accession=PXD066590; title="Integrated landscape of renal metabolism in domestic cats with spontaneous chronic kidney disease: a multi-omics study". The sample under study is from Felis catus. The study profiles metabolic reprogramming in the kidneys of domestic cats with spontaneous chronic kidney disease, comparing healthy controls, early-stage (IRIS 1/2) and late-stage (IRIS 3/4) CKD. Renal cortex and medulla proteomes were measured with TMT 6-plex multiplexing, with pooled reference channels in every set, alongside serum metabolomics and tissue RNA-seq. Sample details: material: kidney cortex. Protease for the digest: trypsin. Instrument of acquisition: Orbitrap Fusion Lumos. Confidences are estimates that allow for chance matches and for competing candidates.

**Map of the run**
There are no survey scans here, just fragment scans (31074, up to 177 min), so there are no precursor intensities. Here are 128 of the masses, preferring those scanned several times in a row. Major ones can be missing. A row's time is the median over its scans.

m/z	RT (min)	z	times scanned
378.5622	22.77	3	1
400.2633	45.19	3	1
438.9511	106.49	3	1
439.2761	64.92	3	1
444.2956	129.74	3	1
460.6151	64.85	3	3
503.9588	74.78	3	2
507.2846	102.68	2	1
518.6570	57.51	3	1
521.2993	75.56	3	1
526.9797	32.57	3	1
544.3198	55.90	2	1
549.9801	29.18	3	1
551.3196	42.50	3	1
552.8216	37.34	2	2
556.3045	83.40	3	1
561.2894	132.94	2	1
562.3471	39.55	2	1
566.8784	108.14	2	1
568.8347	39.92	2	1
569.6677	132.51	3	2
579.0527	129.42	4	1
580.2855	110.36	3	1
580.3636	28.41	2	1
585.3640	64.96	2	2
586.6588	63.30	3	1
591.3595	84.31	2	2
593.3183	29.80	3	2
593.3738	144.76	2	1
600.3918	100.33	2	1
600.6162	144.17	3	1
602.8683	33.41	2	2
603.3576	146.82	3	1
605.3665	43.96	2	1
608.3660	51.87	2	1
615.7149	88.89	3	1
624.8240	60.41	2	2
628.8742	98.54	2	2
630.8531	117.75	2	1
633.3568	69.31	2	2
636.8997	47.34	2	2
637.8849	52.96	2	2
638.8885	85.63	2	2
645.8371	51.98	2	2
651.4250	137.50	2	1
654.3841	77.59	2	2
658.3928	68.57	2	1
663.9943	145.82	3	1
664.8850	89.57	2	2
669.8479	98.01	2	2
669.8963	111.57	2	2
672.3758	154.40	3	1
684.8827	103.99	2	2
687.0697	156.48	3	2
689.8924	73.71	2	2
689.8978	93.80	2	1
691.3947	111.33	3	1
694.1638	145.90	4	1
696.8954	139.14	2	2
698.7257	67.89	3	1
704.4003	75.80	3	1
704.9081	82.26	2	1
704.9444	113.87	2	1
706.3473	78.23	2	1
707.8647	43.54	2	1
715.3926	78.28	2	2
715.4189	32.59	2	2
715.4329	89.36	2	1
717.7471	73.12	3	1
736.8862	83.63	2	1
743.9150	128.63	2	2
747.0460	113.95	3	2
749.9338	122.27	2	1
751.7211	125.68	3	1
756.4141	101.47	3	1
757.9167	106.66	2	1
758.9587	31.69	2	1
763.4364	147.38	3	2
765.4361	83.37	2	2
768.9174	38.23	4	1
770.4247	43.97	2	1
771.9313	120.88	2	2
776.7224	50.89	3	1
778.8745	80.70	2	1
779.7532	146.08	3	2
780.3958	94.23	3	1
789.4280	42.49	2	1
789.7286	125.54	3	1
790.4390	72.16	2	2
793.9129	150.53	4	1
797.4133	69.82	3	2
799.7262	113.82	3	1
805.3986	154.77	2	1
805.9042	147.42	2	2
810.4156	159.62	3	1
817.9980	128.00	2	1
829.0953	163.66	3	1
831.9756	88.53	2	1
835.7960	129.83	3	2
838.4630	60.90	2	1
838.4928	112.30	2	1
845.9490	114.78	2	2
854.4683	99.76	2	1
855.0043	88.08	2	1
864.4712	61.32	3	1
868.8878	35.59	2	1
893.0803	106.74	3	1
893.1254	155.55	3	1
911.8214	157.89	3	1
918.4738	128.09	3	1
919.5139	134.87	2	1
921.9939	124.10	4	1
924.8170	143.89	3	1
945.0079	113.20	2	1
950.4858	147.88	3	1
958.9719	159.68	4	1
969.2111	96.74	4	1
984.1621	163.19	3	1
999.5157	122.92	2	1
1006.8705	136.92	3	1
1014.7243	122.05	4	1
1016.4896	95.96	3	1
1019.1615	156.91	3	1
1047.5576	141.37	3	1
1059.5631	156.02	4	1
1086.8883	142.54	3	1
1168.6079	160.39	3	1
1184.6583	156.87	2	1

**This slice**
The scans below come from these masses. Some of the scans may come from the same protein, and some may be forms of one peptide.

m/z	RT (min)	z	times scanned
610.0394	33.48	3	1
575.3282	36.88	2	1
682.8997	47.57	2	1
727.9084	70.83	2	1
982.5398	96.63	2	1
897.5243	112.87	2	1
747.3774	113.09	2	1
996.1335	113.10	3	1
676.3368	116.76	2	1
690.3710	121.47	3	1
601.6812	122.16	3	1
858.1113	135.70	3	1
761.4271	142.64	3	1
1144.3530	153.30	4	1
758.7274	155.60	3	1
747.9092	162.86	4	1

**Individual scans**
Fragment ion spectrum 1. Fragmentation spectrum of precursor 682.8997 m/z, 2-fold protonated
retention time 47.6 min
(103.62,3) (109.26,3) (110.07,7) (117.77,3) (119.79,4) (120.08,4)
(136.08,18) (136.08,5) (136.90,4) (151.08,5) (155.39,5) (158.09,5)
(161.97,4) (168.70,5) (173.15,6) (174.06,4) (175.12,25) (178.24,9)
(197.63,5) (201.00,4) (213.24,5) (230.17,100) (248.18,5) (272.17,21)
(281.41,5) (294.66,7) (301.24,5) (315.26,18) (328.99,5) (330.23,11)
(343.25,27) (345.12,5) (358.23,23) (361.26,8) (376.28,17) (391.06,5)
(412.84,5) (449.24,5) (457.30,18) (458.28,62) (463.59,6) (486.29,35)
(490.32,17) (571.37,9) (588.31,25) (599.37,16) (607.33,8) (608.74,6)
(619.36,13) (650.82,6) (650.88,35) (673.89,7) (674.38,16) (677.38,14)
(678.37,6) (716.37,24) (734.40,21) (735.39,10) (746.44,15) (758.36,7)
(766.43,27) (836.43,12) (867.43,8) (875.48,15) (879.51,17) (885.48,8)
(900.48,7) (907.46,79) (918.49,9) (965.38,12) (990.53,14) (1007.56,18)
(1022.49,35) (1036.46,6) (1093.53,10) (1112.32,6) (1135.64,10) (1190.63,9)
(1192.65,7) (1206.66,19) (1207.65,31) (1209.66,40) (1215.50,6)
Best match: [TMT6plex]-QQIFENK[TMT6plex]
Confidence: 99%
Source protein: non-specific serine/threonine protein kinase (SLK, A0ABI7VZE5)
Fragment annotation: F immonium 120.08; whole tag 230.17; a1 330.23; b1 358.23; y1 376.28; b2 486.29; y2 490.32; a3 571.37; b3 599.37; y3 619.36; parent-18^2 673.89; parent-17^2 674.38; b4 746.44; y4 766.43; b5 875.48; y5 879.51; y6 1007.56

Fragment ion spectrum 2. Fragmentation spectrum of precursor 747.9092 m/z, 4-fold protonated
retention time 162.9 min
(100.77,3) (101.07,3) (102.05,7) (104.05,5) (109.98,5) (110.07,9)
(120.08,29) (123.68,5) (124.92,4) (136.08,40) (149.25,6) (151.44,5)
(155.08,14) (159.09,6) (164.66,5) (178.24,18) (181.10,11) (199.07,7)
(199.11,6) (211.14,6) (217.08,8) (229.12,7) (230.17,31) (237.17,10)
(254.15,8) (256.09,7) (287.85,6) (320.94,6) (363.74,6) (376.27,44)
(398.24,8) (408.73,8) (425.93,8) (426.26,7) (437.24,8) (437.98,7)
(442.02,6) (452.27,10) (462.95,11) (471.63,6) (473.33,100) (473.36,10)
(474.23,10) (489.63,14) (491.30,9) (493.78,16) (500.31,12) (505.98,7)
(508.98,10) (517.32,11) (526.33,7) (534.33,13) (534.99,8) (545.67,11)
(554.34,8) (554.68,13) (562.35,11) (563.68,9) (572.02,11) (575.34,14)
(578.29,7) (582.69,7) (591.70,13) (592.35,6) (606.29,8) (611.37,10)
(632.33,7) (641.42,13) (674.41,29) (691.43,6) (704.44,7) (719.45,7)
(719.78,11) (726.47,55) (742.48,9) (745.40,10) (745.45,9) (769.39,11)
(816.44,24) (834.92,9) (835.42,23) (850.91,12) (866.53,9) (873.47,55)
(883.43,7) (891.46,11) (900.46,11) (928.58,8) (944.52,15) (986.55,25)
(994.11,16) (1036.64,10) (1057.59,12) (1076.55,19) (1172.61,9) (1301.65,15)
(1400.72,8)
Best match: [TMT6plex]-IC[Carbamidomethyl]ELAGLADEVASVYQSNLPGVPK[TMT6plex]
Confidence: 99%
Source protein: Caspase recruitment domain-containing protein (MAVS, A0ABI8AKZ1)
Fragment annotation: Q immonium 101.07; E immonium 102.05; Y immonium 136.08; whole tag 230.17; y2^2 237.17; int PGV 254.15; y5^2 363.74; y1 376.27; y2 473.33; b3 632.33; y5 726.47; b5 816.44; b6 873.47; b7 986.55; b8 1057.59; b9 1172.61; b10 1301.65; b11 1400.72

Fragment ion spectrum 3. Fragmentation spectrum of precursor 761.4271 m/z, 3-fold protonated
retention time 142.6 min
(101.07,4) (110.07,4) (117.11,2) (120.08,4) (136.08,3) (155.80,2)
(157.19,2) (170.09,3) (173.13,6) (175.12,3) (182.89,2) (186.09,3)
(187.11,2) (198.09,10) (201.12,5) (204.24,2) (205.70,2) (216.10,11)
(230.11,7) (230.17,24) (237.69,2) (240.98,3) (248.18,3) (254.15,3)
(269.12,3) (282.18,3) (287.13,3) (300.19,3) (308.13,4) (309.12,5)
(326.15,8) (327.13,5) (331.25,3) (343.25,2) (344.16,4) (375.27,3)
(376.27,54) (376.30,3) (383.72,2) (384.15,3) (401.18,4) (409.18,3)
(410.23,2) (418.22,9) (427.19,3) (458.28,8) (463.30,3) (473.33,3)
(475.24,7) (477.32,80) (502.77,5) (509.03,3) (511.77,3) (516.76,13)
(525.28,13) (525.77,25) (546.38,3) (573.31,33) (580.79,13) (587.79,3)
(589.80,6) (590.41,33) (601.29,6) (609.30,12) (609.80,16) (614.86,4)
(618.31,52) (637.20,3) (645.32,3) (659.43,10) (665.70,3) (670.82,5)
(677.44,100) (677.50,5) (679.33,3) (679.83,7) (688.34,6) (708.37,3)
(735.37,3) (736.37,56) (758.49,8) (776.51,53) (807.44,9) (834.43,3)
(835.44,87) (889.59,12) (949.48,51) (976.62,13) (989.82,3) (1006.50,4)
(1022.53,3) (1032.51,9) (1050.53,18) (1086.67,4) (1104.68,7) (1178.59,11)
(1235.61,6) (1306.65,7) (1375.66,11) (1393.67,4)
Best match: [TMT6plex]-LDDYVNTQGASLVSLTK[TMT6plex]
Confidence: 99%
Source protein: Plasminogen (PLG, A0ABI7ZLQ3)
Fragment annotation: Q immonium 101.07; Y immonium 136.08; int SL-28 173.13; int QG 186.09; int VS 187.11; int NT-18 198.09; int SL 201.12; int NT 216.10; int TQ 230.11; whole tag 230.17; int TQG-18 269.12; int SLV-18 282.18; int TQG 287.13; int SLV 300.19; int NTQ-18 326.15; b1 343.25; int NTQ 344.16; y1 376.27; int NTQG 401.18; b2 458.28; y2 477.32; b3 573.31; y3 590.41; y4-18 659.43; y4 677.44; b4 736.37; y5-18 758.49; y5 776.51; a5 807.44; b5 835.44; y6 889.59; b6 949.48; y7 976.62; a7 1022.53; b7-18 1032.51; b7 1050.53; y9-18 1086.67; y9 1104.68; b8 1178.59; b9 1235.61; b10 1306.65; b11-18 1375.66; b11 1393.67

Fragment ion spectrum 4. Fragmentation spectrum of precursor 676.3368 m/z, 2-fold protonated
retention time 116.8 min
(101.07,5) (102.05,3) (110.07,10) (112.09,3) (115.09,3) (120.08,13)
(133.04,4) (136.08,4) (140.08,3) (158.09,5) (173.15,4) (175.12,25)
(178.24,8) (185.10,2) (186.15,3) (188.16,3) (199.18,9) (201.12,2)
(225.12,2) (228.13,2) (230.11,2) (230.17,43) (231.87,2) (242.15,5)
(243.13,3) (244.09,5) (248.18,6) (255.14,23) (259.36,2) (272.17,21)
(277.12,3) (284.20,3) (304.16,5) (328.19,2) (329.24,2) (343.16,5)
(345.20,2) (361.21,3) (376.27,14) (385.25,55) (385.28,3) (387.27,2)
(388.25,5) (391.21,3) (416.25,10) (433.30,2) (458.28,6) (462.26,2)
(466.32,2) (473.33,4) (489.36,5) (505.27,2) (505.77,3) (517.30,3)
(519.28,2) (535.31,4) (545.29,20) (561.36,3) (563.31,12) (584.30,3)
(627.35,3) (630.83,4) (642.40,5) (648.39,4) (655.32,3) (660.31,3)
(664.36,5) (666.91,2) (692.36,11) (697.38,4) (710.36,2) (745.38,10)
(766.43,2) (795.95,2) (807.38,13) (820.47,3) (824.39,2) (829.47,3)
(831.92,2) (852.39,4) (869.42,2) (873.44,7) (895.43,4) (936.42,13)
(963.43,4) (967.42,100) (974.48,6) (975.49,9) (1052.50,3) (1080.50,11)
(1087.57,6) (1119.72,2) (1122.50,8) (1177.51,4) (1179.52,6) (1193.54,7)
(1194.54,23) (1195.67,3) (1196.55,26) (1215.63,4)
Best match: [TMT6plex]-WEFC[Carbamidomethyl]DIPR
Confidence: 99%
Source protein: Plasminogen (PLG, A0ABI7ZLQ3)
Fragment annotation: E immonium 102.05; R-17 immonium 112.09; F immonium 120.08; C(cam) immonium 133.04; y1-17 158.09; y1 175.12; whole tag 230.17; y2-17 255.14; y2 272.17; int EF 277.12; y3 385.25; a1 388.25; b1 416.25; a2 517.30; b2 545.29; y5 660.31; a3 664.36; b3 692.36; y6 807.38; a4 824.39; b4 852.39; y7 936.42; b5 967.42; b6 1080.50

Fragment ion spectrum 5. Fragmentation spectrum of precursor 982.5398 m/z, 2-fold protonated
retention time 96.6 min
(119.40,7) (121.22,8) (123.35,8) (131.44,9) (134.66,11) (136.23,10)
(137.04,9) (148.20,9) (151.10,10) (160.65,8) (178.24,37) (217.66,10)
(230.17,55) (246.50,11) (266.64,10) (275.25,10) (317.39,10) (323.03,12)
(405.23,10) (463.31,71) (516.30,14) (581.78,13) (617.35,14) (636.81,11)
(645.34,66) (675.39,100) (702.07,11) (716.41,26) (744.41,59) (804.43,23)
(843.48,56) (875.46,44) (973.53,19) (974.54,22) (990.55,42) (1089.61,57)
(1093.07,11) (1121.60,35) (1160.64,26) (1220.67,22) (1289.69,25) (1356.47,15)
Best match: [TMT6plex]-TGQEVVFVAEPDSK[TMT6plex]
Confidence: 99%
Source protein: Dolichyl-diphosphooligosaccharide--protein glycosyltransferase subunit 2 (RPN2, A0ABI8AH34)
Fragment annotation: whole tag 230.17; y2 463.31; b3 516.30; a4 617.35; b4 645.34; y4 675.39; a5 716.41; b5 744.41; y5 804.43; b6 843.48; y6 875.46; parent-18^2 973.53; y7 974.54; b7 990.55; b8 1089.61; y8 1121.60; b9 1160.64; y9 1220.67; b10 1289.69

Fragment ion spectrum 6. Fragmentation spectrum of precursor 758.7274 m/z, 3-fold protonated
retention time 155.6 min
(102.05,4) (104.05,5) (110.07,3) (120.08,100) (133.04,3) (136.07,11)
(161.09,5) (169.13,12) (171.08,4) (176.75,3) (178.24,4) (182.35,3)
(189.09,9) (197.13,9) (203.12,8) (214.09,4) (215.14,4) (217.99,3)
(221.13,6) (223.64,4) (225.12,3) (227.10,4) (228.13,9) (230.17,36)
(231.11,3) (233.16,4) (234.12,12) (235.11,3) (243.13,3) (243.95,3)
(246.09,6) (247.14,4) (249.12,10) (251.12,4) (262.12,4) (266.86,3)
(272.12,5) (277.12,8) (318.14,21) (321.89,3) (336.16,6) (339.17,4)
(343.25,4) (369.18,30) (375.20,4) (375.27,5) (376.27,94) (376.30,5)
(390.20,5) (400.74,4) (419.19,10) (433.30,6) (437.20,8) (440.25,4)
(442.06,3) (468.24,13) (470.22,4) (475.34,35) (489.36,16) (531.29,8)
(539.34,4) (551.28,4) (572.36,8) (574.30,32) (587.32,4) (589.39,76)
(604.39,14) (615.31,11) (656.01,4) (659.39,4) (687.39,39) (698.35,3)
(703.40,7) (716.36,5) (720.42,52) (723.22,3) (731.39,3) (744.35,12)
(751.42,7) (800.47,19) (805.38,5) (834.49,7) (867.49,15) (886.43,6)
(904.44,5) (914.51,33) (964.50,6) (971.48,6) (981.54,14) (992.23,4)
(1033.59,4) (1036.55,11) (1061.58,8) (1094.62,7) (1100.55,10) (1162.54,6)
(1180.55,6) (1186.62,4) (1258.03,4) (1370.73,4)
Best match: TSFTPVGDVFELNFMNVK[TMT6plex]
Confidence: 99%
Source protein: Dolichyl-diphosphooligosaccharide--protein glycosyltransferase subunit 2 (RPN2, A0ABI8AH34)
Fragment annotation: E immonium 102.05; M immonium 104.05; F immonium 120.08; a2 161.09; int PV-28 169.13; b2-18 171.08; b2 189.09; int PV 197.13; int EL-28 215.14; int FT-28 221.13; int EL-18 225.12; int LN 228.13; whole tag 230.17; int NF-28 234.12; int SF 235.11; int EL 243.13; int MN 246.09; int VF 247.14; int FT 249.12; int NF 262.12; int VGD 272.12; int FE 277.12; b3-18 318.14; b3 336.16; int PVGD 369.18; int LNF 375.20; y1 376.27; int FEL 390.20; b4-18 419.19; b4 437.20; int PVGDV 468.24; y2 475.34; y3-17 572.36; y3 589.39; b6-18 615.31; y4-17 703.40; y4 720.42; b8 805.38; y5 867.49; b9-18 886.43; b9 904.44; y6-17 964.50; y6 981.54; y7 1094.62; b11-18 1162.54; b11 1180.55; y9 1370.73

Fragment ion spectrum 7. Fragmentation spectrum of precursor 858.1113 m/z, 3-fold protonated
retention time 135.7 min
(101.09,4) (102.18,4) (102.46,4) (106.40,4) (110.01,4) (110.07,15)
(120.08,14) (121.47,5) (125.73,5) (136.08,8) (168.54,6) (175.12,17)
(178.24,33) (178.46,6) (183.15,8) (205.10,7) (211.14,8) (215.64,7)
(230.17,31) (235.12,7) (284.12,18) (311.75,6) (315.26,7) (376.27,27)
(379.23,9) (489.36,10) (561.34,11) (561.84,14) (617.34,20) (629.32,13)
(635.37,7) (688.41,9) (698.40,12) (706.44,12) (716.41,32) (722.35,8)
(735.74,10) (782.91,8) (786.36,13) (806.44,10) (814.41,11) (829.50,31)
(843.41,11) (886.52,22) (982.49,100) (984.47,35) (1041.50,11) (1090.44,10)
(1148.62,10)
Best match: [TMT6plex]-NVSSVLGFDSNQLPANAPIEDR
Confidence: 90%
Source protein: [Pyruvate dehydrogenase [acetyl-transferring]]-phosphatase 1, mitochondrial (PDP1, A0ABI7ZAV3)
Fragment annotation: F immonium 120.08; y1 175.12; int LP-28 183.15; int GF 205.10; int LP 211.14; whole tag 230.17; b4 617.34; y5 629.32; a5 688.41; b5-18 698.40; b5 716.41; y7 814.41; b6 829.50; b7 886.52; y9 982.49; b9 1148.62

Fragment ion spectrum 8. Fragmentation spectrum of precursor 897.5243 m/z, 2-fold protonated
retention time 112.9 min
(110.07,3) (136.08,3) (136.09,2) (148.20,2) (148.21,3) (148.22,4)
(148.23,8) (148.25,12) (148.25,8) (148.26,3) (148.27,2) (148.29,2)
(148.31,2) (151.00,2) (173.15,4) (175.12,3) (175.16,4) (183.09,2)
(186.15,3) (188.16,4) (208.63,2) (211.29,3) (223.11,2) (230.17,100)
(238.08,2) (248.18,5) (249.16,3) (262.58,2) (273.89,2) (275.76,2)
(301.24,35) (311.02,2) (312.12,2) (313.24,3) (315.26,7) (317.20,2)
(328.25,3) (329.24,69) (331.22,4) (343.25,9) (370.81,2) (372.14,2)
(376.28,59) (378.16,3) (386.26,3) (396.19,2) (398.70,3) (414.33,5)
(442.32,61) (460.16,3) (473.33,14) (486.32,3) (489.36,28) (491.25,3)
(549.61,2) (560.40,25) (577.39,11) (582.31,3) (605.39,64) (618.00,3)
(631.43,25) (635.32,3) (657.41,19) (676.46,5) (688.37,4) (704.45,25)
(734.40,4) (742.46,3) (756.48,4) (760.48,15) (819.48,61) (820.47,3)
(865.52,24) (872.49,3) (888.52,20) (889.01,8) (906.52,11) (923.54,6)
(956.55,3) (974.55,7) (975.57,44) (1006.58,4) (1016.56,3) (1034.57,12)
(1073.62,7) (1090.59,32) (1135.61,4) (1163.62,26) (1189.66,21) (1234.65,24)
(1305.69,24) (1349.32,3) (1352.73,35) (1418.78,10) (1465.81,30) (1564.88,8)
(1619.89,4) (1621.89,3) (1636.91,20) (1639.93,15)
Best match: [TMT6plex]-VLYVDSQEAALK[TMT6plex]
Confidence: 99%
Source protein: Ketimine reductase mu-crystallin (CRYM, A0ABI7YTM2)
Fragment annotation: Y immonium 136.08; whole tag 230.17; a1 301.24; b1 329.24; y1 376.28; a2 414.33; b2 442.32; int DSQE 460.16; y2 489.36; y3 560.40; a3 577.39; b3 605.39; y4 631.43; a4 676.46; b4 704.45; y5-18 742.46; y5 760.48; b5 819.48; parent-17^2 889.01; b6 906.52; y7 975.57; a7 1006.58; b7-18 1016.56; b7 1034.57; y8 1090.59; a8 1135.61; b8 1163.62; y9 1189.66; b9 1234.65; b10 1305.69; y10 1352.73; b11 1418.78; y11 1465.81

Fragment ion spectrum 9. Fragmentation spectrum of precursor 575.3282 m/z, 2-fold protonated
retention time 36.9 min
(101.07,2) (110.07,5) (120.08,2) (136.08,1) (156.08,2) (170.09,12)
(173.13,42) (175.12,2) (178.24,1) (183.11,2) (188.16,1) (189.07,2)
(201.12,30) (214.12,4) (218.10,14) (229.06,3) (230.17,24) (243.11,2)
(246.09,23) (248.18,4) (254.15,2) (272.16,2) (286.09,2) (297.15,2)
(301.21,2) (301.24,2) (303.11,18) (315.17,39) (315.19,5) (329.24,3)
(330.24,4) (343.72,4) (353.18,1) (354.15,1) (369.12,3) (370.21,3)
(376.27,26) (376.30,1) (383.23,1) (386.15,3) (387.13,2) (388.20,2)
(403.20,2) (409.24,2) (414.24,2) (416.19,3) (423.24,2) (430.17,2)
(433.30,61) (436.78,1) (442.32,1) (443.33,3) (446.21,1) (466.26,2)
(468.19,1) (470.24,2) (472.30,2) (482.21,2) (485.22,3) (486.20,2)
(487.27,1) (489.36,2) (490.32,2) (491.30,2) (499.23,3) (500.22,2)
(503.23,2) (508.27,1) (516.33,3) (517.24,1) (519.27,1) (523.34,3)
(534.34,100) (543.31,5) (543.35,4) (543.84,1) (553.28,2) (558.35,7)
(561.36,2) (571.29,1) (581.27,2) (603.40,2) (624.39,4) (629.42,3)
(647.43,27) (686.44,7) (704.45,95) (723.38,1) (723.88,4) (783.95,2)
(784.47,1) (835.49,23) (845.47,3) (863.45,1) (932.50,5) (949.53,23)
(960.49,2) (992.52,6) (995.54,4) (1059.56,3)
Best match: no reliable match

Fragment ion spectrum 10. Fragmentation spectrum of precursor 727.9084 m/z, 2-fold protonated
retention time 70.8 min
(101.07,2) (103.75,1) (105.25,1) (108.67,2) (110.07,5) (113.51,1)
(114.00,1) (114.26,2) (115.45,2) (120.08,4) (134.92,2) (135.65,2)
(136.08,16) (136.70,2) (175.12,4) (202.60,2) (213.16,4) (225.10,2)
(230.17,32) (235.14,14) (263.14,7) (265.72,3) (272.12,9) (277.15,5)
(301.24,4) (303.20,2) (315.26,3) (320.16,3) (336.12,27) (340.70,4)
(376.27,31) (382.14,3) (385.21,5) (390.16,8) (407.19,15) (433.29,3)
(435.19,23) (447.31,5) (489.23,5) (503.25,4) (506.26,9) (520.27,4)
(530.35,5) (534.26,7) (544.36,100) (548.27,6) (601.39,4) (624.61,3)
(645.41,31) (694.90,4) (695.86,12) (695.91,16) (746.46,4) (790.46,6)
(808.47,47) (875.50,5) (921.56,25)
Best match: unidentified

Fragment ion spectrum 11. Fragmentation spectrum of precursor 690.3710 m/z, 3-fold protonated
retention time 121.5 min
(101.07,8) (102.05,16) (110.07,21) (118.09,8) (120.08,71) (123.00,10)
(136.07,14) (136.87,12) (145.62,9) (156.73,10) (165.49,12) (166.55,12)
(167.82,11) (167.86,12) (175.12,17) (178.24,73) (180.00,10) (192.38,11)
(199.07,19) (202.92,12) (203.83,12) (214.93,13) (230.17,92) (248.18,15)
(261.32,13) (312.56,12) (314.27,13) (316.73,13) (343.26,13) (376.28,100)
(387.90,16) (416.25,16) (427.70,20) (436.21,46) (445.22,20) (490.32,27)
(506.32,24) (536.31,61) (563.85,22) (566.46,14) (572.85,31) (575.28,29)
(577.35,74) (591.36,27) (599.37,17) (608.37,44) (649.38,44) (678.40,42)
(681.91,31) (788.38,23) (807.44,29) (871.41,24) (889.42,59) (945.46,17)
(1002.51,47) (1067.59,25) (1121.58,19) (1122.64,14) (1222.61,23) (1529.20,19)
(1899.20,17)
Best match: [TMT6plex]-MSPNETLFLESTNK[TMT6plex]
Confidence: 99%
Source protein: Ras-related GTP-binding protein (RRAGC, A0ABI8A572)
Fragment annotation: E immonium 102.05; F immonium 120.08; whole tag 230.17; y1 376.28; y2 490.32; y3 591.36; y4 678.40; b5 788.38; y5 807.44; b6-18 871.41; b6 889.42; b7 1002.51; y7 1067.59

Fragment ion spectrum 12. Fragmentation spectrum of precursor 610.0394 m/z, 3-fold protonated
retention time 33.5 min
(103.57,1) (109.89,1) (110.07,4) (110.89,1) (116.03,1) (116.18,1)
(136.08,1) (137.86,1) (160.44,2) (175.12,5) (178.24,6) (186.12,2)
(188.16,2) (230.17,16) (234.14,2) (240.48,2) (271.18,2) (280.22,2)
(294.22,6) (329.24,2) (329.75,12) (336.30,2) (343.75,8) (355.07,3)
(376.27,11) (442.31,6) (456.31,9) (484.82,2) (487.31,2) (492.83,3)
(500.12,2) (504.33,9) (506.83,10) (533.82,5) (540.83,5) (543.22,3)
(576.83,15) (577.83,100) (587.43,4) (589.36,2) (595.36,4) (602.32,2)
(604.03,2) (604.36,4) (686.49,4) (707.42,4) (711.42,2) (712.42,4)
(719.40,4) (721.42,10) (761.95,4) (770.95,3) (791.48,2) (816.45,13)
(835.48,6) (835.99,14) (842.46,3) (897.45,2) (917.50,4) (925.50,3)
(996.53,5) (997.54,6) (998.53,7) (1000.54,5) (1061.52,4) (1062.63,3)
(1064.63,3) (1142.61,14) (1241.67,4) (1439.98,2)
Best match: [TMT6plex]-K[TMT6plex]VPQTPSSGTVLR
Confidence: 99%
Source protein: Caspase recruitment domain-containing protein (MAVS, A0ABI8AKZ1)
Fragment annotation: y1 175.12; whole tag 230.17; y2-17 271.18; b1^2 294.22; b2^2 343.75; b4^2 456.31; b5^2 506.83; b1 587.43; parent-18^3 604.03; parent-17^3 604.36; b2 686.49; b10-18^2 712.42; y7 719.40; b10^2 721.42; b11-18^2 761.95; b11^2 770.95; y8 816.45; y9 917.50; y11 1142.61; y12 1241.67

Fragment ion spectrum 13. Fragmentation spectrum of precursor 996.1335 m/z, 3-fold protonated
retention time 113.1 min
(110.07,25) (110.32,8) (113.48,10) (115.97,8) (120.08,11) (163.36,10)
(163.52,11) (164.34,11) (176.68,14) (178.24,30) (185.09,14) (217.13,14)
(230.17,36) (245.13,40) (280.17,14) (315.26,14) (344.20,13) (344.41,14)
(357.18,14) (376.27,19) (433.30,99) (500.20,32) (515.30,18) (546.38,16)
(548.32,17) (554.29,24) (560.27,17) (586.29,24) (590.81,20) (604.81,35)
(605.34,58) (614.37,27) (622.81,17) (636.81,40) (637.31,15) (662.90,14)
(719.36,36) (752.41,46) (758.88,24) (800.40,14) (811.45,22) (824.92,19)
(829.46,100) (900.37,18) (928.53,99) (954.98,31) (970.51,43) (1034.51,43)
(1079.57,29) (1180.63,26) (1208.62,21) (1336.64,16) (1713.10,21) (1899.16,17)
Best match: [TMT6plex]-SPTVSQVPSAEDPSESDC[Carbamidomethyl]MFGN[Deamidated]GK[TMT6plex] selected as M+1
Confidence: 85%
Lower-ranked matches: none of these (prob. 15%)
Source protein: Plasminogen (PLG, A0ABI7ZLQ3)
Fragment annotation: F immonium 120.08; whole tag 230.17; y1 376.27; y2 433.30; int PSAED 500.20; b3 515.30; y3 548.32; y4 605.34; b4 614.37; y5 752.41; b6-18 811.45; b6 829.46; b7 928.53

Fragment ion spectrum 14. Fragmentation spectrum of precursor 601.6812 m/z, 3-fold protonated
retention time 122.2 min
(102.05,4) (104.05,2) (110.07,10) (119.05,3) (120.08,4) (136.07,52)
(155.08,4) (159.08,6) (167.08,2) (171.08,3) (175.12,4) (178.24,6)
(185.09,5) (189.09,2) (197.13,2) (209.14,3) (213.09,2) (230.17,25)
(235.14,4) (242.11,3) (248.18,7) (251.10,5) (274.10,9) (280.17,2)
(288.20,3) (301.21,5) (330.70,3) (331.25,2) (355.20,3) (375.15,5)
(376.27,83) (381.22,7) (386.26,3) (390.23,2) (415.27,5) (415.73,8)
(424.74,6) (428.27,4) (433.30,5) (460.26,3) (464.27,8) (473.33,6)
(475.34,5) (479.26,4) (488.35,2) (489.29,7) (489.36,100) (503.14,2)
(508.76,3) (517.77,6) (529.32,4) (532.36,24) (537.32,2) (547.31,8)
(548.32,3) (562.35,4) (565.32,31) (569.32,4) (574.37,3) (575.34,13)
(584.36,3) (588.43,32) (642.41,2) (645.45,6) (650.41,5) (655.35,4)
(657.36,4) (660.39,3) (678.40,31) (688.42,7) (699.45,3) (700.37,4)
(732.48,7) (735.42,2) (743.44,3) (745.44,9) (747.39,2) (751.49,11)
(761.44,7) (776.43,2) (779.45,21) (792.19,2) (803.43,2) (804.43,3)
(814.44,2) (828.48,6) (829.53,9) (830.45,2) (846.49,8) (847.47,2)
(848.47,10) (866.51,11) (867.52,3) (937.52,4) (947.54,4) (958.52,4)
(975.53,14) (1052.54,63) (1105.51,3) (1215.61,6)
Best match: [TMT6plex]-AYTLTSADYVLK[TMT6plex]
Confidence: 99%
Source protein: renin (REN, A0ABI7Z074)
Fragment annotation: Y immonium 136.07; int SA 159.08; int TS-18 171.08; int TS 189.09; whole tag 230.17; int SAD 274.10; b1 301.21; int TSAD 375.15; y1 376.27; b2 464.27; y2 489.36; a3 537.32; b3-18 547.31; b3 565.32; y3 588.43; a4 650.41; b4-18 660.39; b4 678.40; y4 751.49; b5-18 761.44; b5 779.45; b6-18 848.47; b7 937.52; b8 1052.54; b9 1215.61

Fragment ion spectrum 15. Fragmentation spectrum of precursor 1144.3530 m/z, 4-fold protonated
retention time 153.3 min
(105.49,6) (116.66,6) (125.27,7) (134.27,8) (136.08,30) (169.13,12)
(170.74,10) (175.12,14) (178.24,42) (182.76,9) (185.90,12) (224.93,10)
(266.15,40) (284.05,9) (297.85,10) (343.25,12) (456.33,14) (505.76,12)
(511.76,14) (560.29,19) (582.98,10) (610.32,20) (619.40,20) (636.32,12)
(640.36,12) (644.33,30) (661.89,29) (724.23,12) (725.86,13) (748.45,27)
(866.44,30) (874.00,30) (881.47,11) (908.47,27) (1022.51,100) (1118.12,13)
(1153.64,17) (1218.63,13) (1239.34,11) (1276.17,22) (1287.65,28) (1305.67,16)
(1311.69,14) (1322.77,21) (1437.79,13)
Best match: unknown

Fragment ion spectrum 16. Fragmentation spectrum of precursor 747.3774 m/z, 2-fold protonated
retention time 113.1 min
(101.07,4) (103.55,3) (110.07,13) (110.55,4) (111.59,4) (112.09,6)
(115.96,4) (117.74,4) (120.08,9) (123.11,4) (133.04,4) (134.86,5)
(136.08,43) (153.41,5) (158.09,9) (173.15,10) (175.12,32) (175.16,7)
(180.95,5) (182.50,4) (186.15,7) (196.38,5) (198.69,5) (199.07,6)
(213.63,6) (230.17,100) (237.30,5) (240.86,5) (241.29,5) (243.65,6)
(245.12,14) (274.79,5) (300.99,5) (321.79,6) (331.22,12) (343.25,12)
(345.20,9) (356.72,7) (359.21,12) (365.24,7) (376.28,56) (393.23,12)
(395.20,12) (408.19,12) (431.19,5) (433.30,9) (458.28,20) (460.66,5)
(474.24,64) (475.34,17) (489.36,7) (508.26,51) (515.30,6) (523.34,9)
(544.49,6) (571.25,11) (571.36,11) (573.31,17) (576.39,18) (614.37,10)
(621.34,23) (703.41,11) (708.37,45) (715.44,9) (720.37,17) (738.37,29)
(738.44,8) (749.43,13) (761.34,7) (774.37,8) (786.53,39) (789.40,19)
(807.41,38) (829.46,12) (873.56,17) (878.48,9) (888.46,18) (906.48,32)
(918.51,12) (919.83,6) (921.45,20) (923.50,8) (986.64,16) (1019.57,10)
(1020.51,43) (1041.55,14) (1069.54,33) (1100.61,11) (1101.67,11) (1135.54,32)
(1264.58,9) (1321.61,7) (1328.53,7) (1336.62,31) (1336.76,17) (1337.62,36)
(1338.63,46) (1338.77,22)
Best match: [TMT6plex]-EDVFSVYYSR
Confidence: 99%
Source protein: renin (REN, A0ABI7Z074)
Fragment annotation: R-17 immonium 112.09; F immonium 120.08; Y immonium 136.08; y1-17 158.09; y1 175.12; whole tag 230.17; y2-17 245.12; a1 331.22; b1 359.21; y3-17 408.19; b2 474.24; y4-17 571.25; b3 573.31; b4 720.37; parent-18^2 738.37; y6 774.37; b5-18 789.40; b5 807.41; a6 878.48; b6-18 888.46; b6 906.48; y7 921.45; y8 1020.51; a7 1041.55; b7 1069.54; y9 1135.54

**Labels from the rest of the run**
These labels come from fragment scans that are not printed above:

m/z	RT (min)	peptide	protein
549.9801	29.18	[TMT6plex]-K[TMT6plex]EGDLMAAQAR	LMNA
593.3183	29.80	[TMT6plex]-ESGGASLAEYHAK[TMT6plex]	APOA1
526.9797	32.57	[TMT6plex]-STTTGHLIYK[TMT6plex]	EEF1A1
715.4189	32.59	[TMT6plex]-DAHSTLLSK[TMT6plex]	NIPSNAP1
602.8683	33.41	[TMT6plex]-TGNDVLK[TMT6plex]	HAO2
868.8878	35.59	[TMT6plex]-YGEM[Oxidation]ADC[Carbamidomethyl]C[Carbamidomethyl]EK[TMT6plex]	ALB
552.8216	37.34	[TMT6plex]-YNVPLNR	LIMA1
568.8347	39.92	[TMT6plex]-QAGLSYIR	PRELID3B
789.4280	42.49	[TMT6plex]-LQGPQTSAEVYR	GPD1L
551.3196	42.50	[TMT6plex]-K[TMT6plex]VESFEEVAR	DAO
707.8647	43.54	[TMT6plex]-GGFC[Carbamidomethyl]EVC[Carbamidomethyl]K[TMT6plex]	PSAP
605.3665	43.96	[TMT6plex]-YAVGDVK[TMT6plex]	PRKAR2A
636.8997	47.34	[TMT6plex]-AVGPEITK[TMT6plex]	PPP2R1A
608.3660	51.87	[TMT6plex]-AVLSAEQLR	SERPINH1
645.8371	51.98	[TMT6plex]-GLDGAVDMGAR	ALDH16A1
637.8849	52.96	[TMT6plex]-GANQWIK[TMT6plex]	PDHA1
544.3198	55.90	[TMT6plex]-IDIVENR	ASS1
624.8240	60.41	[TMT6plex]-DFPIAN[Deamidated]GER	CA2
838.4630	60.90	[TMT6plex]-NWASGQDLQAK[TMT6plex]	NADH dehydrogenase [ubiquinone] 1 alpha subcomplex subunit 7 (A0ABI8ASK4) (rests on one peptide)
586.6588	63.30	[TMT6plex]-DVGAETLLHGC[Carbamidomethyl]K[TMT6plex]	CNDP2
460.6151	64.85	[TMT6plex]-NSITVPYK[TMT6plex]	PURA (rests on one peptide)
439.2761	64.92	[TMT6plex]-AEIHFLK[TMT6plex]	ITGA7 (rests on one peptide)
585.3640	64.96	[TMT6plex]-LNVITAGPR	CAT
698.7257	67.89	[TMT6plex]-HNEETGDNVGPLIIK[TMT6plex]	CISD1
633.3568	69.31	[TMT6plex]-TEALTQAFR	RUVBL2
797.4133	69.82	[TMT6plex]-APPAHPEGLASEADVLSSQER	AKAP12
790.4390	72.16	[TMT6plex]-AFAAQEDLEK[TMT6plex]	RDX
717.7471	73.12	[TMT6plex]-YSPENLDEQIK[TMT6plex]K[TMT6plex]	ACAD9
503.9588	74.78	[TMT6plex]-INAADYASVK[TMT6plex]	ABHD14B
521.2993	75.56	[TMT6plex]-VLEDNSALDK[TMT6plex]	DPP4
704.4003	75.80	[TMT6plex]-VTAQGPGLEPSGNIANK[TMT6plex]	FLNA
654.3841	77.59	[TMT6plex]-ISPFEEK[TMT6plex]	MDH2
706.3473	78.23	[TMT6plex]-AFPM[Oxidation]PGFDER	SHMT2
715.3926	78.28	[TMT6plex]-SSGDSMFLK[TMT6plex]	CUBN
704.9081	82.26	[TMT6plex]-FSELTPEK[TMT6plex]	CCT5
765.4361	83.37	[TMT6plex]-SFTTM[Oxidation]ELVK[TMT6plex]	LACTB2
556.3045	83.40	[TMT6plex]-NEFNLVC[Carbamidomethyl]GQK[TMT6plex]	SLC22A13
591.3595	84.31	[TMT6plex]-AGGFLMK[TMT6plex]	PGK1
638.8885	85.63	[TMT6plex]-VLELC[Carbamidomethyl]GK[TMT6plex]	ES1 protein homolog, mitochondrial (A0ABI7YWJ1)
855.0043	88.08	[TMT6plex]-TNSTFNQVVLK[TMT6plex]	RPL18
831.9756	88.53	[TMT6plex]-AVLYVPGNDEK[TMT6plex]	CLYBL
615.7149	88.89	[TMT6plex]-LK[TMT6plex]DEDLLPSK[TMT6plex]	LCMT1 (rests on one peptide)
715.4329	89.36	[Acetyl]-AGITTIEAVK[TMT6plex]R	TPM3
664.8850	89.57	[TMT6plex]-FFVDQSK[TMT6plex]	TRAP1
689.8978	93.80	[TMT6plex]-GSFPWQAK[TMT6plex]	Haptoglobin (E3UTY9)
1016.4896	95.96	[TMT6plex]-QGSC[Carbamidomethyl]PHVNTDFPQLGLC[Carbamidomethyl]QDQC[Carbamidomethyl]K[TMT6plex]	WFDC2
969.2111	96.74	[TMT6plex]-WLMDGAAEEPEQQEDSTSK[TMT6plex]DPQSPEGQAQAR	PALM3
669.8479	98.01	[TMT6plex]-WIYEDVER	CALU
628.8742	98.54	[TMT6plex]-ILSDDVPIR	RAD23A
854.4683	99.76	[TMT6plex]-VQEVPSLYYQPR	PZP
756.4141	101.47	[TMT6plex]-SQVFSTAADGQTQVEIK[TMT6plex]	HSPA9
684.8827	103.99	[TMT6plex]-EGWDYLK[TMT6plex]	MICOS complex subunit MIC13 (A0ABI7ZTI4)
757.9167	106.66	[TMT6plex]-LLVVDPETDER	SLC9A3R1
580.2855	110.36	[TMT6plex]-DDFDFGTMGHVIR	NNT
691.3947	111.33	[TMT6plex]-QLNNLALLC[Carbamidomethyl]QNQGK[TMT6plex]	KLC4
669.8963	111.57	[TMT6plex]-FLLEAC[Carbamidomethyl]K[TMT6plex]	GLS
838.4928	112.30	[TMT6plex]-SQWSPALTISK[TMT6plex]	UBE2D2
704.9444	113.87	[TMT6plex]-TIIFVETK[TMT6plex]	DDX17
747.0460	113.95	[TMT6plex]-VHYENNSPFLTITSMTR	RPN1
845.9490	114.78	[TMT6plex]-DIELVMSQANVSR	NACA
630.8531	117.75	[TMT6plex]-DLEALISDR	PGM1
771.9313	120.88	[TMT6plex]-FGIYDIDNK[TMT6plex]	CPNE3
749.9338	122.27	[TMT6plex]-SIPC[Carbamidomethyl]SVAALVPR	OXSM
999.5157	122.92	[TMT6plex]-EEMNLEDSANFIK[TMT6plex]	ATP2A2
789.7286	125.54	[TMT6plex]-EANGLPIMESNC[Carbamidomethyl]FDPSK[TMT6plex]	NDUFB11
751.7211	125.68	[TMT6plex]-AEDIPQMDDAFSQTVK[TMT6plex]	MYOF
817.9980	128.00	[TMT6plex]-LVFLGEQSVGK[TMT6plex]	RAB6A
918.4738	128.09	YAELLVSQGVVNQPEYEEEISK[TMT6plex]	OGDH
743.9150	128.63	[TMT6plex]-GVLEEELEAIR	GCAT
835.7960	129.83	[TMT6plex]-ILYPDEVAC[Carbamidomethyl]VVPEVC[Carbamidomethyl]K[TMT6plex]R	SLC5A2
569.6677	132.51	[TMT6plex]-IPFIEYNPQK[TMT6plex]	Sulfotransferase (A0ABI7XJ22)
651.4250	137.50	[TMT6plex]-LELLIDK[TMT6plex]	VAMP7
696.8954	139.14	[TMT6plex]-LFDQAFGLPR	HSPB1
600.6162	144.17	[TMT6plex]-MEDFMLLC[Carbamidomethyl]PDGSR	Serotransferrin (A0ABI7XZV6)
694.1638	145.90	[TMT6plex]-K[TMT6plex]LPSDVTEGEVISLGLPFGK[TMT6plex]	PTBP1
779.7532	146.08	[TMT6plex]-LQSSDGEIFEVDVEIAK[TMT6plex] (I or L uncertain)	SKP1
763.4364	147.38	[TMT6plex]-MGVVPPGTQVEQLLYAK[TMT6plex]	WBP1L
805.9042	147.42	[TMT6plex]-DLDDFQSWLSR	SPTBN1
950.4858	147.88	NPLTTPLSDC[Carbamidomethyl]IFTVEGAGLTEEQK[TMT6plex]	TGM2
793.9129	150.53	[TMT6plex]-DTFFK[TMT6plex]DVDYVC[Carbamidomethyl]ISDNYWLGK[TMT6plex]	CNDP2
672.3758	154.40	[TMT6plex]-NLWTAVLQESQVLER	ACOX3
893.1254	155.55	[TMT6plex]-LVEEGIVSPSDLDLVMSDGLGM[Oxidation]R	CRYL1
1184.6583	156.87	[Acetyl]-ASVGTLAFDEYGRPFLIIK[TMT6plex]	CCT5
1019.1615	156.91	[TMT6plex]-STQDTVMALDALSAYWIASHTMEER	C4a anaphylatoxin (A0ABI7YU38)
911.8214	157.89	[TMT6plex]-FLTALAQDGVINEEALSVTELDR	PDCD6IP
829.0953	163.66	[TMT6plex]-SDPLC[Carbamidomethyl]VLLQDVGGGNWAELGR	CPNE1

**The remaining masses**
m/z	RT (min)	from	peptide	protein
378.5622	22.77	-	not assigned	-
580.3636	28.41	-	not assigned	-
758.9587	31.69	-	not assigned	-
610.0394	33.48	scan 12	[TMT6plex]-K[TMT6plex]VPQTPSSGTVLR	MAVS
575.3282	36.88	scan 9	not assigned	-
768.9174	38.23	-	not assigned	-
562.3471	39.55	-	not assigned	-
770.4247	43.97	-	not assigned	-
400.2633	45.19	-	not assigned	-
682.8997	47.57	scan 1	[TMT6plex]-QQIFENK[TMT6plex]	SLK
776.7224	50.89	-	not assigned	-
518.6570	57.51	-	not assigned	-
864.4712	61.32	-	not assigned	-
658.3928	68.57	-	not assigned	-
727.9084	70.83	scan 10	not assigned	-
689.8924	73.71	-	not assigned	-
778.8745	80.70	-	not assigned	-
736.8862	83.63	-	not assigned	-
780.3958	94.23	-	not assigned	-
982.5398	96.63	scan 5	[TMT6plex]-TGQEVVFVAEPDSK[TMT6plex]	RPN2
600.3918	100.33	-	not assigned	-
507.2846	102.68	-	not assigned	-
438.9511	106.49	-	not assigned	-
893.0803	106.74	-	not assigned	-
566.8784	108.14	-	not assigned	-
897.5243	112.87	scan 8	[TMT6plex]-VLYVDSQEAALK[TMT6plex]	CRYM
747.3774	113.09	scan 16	[TMT6plex]-EDVFSVYYSR	REN
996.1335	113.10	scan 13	[TMT6plex]-SPTVSQVPSAEDPSESDC[Carbamidomethyl]MFGN[Deamidated]GK[TMT6plex] selected as M+1	PLG
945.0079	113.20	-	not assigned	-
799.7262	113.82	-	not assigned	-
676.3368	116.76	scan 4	[TMT6plex]-WEFC[Carbamidomethyl]DIPR	PLG
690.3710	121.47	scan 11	[TMT6plex]-MSPNETLFLESTNK[TMT6plex]	RRAGC
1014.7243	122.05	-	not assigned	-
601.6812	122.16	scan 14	[TMT6plex]-AYTLTSADYVLK[TMT6plex]	REN
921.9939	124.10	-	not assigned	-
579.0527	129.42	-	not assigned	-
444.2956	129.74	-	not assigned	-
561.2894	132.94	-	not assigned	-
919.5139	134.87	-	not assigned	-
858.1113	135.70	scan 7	[TMT6plex]-NVSSVLGFDSNQLPANAPIEDR	PDP1
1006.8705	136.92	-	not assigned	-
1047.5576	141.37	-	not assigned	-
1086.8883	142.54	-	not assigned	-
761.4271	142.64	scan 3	[TMT6plex]-LDDYVNTQGASLVSLTK[TMT6plex]	PLG
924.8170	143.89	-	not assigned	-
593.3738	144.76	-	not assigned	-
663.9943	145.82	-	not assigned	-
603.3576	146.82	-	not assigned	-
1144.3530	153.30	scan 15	not assigned	-
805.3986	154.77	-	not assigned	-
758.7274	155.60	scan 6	TSFTPVGDVFELNFMNVK[TMT6plex]	RPN2
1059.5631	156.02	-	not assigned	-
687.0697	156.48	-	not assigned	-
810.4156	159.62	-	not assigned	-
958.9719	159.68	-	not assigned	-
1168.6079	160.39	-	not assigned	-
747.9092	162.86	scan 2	[TMT6plex]-IC[Carbamidomethyl]ELAGLADEVASVYQSNLPGVPK[TMT6plex]	MAVS
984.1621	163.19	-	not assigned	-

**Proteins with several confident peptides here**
- Scans 2 and 12: 2 peptides of Caspase recruitment domain-containing protein (MAVS, A0ABI8AKZ1). These scans cover residues 217-240 and 299-311 of its 662 residues.
- Scans 3, 4 and 13: 3 peptides of Plasminogen (PLG, A0ABI7ZLQ3). These scans cover residues 22-38, 254-261 and 466-489 of its 812 residues.
- Scans 5 and 6: 2 peptides of Dolichyl-diphosphooligosaccharide--protein glycosyltransferase subunit 2 (RPN2, A0ABI8AH34). These scans cover residues 365-382 and 485-498 of its 673 residues.
- Scans 14 and 16: 2 peptides of renin (REN, A0ABI7Z074). These scans cover residues 221-230 and 343-354 of its 407 residues.